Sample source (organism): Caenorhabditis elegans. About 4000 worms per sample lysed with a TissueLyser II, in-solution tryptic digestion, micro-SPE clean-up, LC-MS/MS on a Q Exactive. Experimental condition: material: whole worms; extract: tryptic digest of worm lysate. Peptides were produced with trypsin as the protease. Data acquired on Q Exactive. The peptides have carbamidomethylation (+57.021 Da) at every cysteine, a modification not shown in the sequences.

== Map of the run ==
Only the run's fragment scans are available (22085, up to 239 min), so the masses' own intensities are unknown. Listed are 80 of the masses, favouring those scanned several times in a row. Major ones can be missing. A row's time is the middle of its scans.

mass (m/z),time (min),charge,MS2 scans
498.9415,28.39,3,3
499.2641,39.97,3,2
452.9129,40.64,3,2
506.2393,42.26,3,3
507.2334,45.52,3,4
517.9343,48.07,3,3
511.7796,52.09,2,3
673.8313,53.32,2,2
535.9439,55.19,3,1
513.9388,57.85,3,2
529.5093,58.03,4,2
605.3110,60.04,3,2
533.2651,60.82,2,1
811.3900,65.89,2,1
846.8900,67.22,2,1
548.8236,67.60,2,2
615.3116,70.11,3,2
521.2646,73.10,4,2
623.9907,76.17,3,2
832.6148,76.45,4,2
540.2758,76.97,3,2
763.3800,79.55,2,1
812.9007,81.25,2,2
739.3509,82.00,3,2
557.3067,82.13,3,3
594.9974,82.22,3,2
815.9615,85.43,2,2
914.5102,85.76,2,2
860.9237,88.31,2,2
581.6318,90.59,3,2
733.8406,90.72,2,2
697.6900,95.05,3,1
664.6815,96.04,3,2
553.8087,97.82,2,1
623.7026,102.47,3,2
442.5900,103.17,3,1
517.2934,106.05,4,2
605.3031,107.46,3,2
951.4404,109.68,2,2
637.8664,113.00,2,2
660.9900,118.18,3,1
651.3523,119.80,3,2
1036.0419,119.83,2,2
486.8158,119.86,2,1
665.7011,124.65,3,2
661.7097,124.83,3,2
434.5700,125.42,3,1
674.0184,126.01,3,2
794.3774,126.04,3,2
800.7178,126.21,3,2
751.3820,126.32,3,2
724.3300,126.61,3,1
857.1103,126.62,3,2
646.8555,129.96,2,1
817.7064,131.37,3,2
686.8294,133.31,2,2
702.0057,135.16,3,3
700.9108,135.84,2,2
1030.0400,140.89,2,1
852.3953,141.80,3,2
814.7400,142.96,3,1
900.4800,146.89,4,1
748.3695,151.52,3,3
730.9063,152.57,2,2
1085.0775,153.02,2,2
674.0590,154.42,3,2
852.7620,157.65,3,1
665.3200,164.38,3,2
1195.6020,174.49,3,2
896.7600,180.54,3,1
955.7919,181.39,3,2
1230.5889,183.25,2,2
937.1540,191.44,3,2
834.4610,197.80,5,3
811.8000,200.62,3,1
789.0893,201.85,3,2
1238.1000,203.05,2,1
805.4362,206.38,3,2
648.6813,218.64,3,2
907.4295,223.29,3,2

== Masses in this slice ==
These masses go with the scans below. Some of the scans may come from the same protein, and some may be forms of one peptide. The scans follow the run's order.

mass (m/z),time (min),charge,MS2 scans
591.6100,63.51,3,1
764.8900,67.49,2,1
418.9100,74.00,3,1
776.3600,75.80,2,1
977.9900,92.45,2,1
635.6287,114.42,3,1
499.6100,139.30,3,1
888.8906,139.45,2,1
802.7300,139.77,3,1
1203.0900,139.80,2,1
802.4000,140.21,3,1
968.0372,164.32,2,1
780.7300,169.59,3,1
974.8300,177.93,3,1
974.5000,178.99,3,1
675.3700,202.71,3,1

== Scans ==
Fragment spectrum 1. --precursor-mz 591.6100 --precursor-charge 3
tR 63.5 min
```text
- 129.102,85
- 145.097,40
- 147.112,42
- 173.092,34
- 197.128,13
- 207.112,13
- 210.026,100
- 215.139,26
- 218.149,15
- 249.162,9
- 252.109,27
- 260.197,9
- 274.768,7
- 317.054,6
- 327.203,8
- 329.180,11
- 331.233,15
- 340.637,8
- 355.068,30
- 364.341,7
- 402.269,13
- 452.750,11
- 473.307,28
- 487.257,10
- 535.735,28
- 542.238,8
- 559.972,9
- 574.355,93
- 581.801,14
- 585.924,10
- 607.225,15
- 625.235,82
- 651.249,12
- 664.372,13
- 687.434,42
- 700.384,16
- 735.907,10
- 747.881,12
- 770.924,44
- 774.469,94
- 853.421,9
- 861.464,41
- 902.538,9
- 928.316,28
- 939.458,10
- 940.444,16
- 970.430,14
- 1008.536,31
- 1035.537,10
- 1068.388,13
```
Matched peaks:
mz,ion
774.469,y8
574.355,y6
129.102,y1-H2O
625.235,b6
147.112,y1
687.434,y7
145.097,internal-TA-CO
173.092,internal-TA
928.316,b9
473.307,y5
252.109,b2
215.139,internal-IT
331.233,y3
607.225,b6-H2O
197.128,internal-IT-H2O
402.269,y4
1068.388,b11-H2O
329.180,internal-GASI
260.197,y2
902.538,y10
327.203,internal-AAAL
Proposed peptide: NHDGSNMDGASITAAALK
ID confidence: 99%

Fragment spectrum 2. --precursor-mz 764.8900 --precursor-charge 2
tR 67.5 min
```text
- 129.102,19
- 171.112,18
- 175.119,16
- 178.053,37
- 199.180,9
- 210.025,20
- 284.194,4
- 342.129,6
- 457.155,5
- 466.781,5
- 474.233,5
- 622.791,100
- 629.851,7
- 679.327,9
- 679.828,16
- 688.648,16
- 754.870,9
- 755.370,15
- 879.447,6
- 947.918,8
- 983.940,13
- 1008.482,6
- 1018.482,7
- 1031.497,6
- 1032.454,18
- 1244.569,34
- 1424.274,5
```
Matched peaks:
mz,ion
622.791,y11++
1244.569,y11
171.112,b2
679.828,y12++ M+1
175.119,y1
755.370,p-H2O++
679.327,y12++
1018.482,y9
342.129,internal-PED
457.155,internal-PEDD
284.194,b3
Proposed peptide: GLLPEDDKAIEGDR via the M+1 peak
ID confidence: 80%

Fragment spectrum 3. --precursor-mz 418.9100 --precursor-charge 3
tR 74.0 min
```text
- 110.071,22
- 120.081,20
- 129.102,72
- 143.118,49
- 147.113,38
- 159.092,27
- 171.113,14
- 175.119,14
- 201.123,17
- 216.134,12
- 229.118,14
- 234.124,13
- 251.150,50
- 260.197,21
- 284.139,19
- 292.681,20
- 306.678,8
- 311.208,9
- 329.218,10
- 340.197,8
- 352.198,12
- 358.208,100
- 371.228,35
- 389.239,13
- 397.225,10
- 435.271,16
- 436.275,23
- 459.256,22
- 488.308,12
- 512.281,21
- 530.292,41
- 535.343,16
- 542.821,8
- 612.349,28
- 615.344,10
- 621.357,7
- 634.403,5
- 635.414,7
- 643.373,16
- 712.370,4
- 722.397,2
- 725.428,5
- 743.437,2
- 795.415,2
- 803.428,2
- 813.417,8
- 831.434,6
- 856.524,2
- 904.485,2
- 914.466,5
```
Matched peaks:
mz,ion
358.208,y4
129.102,y1-H2O
530.292,y6
147.113,y1
612.349,b5
159.092,imm W
459.256,y5
512.281,y6-H2O
643.373,y7
216.134,b2
329.218,b3
397.225,internal-LPW
311.208,b3-H2O
306.678,b5++
340.197,y4-H2O
725.428,b6
Proposed peptide: SKLPWLATPGGK
ID confidence: 99%

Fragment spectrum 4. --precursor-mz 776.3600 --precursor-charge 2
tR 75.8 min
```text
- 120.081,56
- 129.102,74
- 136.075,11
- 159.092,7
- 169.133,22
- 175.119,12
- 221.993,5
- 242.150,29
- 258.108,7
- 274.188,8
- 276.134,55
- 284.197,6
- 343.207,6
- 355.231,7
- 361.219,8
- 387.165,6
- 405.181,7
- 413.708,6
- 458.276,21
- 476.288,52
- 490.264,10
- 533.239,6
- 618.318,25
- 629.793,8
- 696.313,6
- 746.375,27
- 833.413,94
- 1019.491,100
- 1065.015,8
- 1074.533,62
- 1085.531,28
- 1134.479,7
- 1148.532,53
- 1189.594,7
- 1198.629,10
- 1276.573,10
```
Matched peaks:
mz,ion
1019.491,y8
833.413,y7
120.081,imm F
276.134,b3
1148.532,y9
746.375,y6
618.318,y5
175.119,y1
1276.573,y10
490.264,y4
361.219,y3
274.188,y2
629.793,y10-H2O++
258.108,internal-QE
159.092,imm W
533.239,b5
343.207,y3-H2O
387.165,b4-NH3
Proposed peptide: GAFQEWSQQESVR
ID confidence: 99%

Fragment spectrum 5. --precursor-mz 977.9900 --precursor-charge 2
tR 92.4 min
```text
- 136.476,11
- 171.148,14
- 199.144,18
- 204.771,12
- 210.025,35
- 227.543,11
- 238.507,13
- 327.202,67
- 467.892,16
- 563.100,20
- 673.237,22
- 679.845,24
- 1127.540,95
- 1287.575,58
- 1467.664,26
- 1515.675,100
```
Matched peaks:
mz,ion
1515.675,y12
1127.540,y9
327.202,b3
1287.575,y10
199.144,b2
171.148,a2
Proposed peptide: VVQIDICPEEFHQNVK
ID confidence: 90%

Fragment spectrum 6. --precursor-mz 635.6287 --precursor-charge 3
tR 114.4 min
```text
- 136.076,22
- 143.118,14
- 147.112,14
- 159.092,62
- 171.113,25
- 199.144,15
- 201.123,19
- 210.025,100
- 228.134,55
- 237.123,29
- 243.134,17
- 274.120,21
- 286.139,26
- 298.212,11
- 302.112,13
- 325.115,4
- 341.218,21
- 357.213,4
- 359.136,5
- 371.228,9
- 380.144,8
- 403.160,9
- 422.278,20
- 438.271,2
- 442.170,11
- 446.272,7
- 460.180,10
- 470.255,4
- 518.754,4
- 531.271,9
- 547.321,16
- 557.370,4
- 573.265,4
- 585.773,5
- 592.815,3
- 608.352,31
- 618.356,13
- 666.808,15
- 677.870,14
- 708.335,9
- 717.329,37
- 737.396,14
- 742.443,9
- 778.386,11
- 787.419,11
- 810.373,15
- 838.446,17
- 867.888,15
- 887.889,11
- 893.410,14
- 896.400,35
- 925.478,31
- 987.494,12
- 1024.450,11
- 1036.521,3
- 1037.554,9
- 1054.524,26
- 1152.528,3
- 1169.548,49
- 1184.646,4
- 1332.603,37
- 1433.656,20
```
Matched peaks:
mz,ion
159.092,imm W
1169.548,y9
1332.603,y10
717.329,y11++
896.400,y14++
608.352,y4
925.478,y7
286.139,b3
1054.524,y8
171.113,b2
136.076,imm Y
274.120,internal-DW-CO
422.278,y3
1433.656,y11
838.446,y6
810.373,y12++
867.888,y13++
666.808,y10++
737.396,y5
143.118,a2
147.112,y1
302.112,internal-DW
887.889,y14-NH3++
460.180,internal-GDWT
708.335,y11-H2O++
403.160,internal-DWT
380.144,internal-TYD
359.136,internal-GDW
518.754,y8-H2O++
573.265,b5
1036.521,y8-H2O
1152.528,y9-NH3
Proposed peptide: LGDWTYDESTEWFKK
ID confidence: 99%

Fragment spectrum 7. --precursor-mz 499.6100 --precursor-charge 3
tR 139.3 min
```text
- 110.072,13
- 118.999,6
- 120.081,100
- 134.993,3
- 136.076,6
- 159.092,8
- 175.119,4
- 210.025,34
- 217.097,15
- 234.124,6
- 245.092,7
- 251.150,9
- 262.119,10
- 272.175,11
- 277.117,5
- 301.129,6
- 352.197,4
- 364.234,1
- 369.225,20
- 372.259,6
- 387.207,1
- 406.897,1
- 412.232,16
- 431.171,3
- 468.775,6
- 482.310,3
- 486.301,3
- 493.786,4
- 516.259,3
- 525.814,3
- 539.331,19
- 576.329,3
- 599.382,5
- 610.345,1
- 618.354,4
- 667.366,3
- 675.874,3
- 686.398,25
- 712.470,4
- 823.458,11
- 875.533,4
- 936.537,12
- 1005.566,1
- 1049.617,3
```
Matched peaks:
mz,ion
120.081,imm F
686.398,y6
369.225,y3
539.331,y5
412.232,y7++
110.072,imm H
936.537,y8
272.175,y2
823.458,y7
262.119,b2
251.150,internal-LH
159.092,imm W
245.092,b2-NH3
468.775,y8++
301.129,internal-NW
234.124,a2
618.354,y10++
175.119,y1
352.197,y3-NH3
1049.617,y9
431.171,b3-NH3
482.310,y4
364.234,internal-ILH
Proposed peptide: FNWILHFGLPPR
ID confidence: 99%

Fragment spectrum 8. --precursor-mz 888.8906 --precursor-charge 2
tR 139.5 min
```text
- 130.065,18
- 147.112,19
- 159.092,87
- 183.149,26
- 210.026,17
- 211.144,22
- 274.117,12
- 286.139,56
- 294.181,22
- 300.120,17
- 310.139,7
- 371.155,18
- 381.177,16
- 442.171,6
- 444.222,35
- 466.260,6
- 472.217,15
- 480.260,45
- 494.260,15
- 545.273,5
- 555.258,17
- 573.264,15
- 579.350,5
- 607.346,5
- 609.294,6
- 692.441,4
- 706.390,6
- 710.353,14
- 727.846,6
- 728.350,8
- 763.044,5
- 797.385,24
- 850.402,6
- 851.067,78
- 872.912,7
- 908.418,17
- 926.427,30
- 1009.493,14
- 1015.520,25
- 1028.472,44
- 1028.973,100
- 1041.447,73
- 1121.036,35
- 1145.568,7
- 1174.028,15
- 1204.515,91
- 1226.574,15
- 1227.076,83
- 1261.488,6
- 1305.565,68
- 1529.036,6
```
Relative to scan 6, the neutral mass is about 128.10 Da lighter. Recurring here: scan 6's b3, b5 and y1. Shifted by that mass: scan 6's y3 to 294.181 (y2 here), y4 to 480.260 (y3 here), y5 to 609.294 (y4 here), y6 to 710.353 (y5 here), y7 to 797.385 (y6 here).
Matched peaks:
mz,ion
1204.515,y9
159.092,imm W
1041.447,y8
1305.565,y10
286.139,b3
480.260,y3
444.222,a4
926.427,y7
797.385,y6
294.181,y2
147.112,y1
555.258,b5-H2O
908.418,y7-H2O
472.217,b4
573.264,b5
710.353,y5
609.294,y4
545.273,a5
Proposed peptide: LGDWTYDESTEWFK
ID confidence: 99%

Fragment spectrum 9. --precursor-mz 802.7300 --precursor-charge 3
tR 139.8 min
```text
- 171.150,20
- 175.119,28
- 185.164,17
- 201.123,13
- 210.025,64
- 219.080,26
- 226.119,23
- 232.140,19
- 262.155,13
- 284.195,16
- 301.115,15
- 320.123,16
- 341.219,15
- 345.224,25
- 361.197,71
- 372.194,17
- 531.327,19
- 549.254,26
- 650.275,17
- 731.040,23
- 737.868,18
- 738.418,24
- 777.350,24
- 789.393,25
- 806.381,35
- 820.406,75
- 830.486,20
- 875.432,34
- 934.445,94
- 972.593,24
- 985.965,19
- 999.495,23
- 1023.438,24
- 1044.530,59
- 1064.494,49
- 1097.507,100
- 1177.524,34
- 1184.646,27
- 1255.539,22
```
Matched peaks:
mz,ion
934.445,y9
806.381,y7
1177.524,y11
175.119,y1
345.224,y3
232.140,y2
372.194,b3-H2O
301.115,internal-NEG
Proposed peptide: EFLANNDVIVINEGANTMDIGR via the M+1 peak
ID confidence: 65%
Alternatives: EFLANN(+0.98)DVIVINEGANTMDIGR (15%); EFLAN(+0.98)NDVIVINEGANTMDIGR (10%)
The 1 Da shift has two readings: isotope or deamidation.

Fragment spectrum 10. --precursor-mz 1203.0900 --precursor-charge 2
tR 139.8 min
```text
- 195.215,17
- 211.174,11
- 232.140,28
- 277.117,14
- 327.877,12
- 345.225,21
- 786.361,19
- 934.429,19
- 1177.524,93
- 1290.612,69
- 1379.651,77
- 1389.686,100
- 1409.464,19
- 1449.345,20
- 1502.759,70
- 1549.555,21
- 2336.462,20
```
Matched peaks:
mz,ion
1389.686,y13
1177.524,y11
1502.759,y14
1290.612,y12
232.140,y2
345.225,y3
934.429,y9
277.117,b2
Proposed peptide: EFLANNDVIVINEGANTMDIGR
ID confidence: 90%

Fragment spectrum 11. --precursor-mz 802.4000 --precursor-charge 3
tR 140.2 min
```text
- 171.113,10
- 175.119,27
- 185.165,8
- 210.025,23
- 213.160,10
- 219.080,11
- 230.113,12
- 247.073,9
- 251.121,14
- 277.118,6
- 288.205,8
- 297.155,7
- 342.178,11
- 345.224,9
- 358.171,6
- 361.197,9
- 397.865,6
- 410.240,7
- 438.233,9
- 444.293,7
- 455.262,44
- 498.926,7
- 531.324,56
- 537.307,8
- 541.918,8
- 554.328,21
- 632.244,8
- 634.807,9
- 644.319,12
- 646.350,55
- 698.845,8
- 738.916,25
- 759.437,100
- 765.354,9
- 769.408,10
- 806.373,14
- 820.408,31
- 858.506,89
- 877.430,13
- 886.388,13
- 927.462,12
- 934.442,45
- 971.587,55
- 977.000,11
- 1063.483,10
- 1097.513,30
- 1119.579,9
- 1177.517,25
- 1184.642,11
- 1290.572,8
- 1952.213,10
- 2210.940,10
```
The same neutral mass as scan 10, in a different charge state and at about the same time. Shared peaks include that scan's b2, y3, y9 and y11.
Matched peaks:
mz,ion
934.442,y9
175.119,y1
1177.517,y11
886.388,b8-NH3
1063.483,y10
345.224,y3
277.118,b2
Proposed peptide: EFLANNDVIVINEGANTMDIGR
ID confidence: 90%

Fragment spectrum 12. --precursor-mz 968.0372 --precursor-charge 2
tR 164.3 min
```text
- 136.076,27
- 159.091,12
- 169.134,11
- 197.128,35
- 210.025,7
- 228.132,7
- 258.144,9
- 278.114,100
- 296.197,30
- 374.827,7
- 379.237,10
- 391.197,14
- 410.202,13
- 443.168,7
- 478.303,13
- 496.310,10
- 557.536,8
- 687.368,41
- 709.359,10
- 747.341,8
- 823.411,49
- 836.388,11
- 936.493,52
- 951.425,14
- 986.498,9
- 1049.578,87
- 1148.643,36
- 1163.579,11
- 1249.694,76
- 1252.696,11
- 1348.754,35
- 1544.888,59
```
Matched peaks:
mz,ion
278.114,b2
1049.578,y9
1249.694,y11
1544.888,y14
936.493,y8
823.411,y7
1148.643,y10
197.128,internal-PV
1348.754,y12
296.197,internal-PVV
136.076,imm Y
391.197,b3
169.134,internal-PV-CO
709.359,y6
258.144,internal-SGI
228.132,internal-NL
Proposed peptide: YNLPVVTVIINNSGIYR
ID confidence: 99%

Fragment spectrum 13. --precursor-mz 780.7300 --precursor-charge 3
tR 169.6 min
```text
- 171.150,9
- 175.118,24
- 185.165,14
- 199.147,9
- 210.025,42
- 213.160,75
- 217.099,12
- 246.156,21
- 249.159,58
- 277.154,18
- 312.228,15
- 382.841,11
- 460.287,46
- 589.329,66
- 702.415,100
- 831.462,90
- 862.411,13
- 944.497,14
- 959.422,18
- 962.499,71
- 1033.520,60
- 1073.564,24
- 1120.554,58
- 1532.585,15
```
Matched peaks:
mz,ion
702.415,y6
831.462,y7
213.160,b2
962.499,y8
589.329,y5
1033.520,y9
1120.554,y10
460.287,y4
1073.564,b11
175.118,y1
246.156,y2
312.228,b3
185.165,a2
944.497,y8-H2O
Proposed peptide: VLVVQGDSAFGFSAMELETIAR
ID confidence: 90%

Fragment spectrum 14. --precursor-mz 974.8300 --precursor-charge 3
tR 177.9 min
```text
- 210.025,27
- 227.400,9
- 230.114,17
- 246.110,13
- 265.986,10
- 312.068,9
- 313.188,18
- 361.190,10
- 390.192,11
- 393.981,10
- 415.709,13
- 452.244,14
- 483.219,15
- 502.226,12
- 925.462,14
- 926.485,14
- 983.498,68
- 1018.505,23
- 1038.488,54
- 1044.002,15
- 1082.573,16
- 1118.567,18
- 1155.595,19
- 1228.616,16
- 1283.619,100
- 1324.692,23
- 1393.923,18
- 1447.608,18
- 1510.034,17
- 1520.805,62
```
Matched peaks:
mz,ion
983.498,y10
1520.805,y15
1324.692,y13
1082.573,y11
483.219,b5-H2O
926.485,y9
Proposed peptide: SQGVEYMFGVVGFPVIEVGMAAQAHGIK via the M+1 peak
ID confidence: 60%

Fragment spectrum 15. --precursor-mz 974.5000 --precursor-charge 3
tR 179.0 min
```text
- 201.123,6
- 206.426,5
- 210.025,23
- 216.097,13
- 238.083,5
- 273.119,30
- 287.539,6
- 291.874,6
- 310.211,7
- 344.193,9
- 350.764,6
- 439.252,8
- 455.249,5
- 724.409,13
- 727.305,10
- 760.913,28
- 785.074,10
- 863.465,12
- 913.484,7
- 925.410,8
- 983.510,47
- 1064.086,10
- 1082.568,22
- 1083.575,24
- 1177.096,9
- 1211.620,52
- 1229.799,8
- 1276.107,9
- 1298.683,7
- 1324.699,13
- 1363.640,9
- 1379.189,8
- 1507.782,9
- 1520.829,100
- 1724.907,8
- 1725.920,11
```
Matched peaks:
mz,ion
1520.829,y15
1211.620,y12
983.510,y10
273.119,b3
760.913,y15++
1083.575,y11 M+1
1082.568,y11
724.409,y7
216.097,b2
1324.699,y13
1725.920,y17 M+1
1064.086,y21++
1379.189,b27-H2O++
1724.907,y17
439.252,internal-PVIE
310.211,internal-PVI
Proposed peptide: SQGVEYMFGVVGFPVIEVGMAAQAHGIK
ID confidence: 90%

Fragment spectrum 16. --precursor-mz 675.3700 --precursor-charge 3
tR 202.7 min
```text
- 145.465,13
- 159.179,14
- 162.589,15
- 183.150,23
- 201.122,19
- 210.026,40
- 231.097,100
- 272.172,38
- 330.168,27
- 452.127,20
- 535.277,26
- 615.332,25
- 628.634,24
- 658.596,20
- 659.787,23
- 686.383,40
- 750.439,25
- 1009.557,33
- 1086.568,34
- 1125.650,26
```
Matched peaks:
mz,ion
231.097,b2
686.383,y6
272.172,y2
1086.568,y10
330.168,b3
535.277,y10-NH3++
Proposed peptide: TEVPLLGDIGETLAELTPR
ID confidence: 90%

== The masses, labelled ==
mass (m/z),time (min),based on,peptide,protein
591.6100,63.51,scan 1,NHDGSNMDGASITAAALK,hacl-1
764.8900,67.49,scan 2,GLLPEDDKAIEGDR via the M+1 peak (uncertain),"hacl-1, if the peptide is right"
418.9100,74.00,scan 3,SKLPWLATPGGK,hacl-1
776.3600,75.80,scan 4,GAFQEWSQQESVR,hacl-1
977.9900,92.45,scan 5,VVQIDICPEEFHQNVK,hacl-1
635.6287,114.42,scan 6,LGDWTYDESTEWFKK,hacl-1
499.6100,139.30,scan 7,FNWILHFGLPPR,hacl-1
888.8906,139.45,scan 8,LGDWTYDESTEWFK,hacl-1
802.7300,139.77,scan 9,EFLANNDVIVINEGANTMDIGR via the M+1 peak (uncertain),hacl-1
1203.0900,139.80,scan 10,EFLANNDVIVINEGANTMDIGR,hacl-1
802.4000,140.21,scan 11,EFLANNDVIVINEGANTMDIGR,hacl-1
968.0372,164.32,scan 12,YNLPVVTVIINNSGIYR,hacl-1
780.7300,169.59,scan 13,VLVVQGDSAFGFSAMELETIAR,hacl-1
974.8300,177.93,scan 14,SQGVEYMFGVVGFPVIEVGMAAQAHGIK via the M+1 peak (uncertain),"hacl-1, if the peptide is right"
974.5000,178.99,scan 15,SQGVEYMFGVVGFPVIEVGMAAQAHGIK,hacl-1
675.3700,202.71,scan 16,TEVPLLGDIGETLAELTPR,hacl-1

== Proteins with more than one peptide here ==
- Scans 1, 3, 4, 5, 6, 7, 8, 9, 10, 11, 12, 13, 15 and 16: 12 peptides of 2-hydroxyacyl-CoA lyase (hacl-1, Q17474). These scans cover residues 66-111, 178-190, 299-310, 342-353, 360-409, 443-464 and 507-545 of its 634 residues. Scans 2 and 14 may belong here too.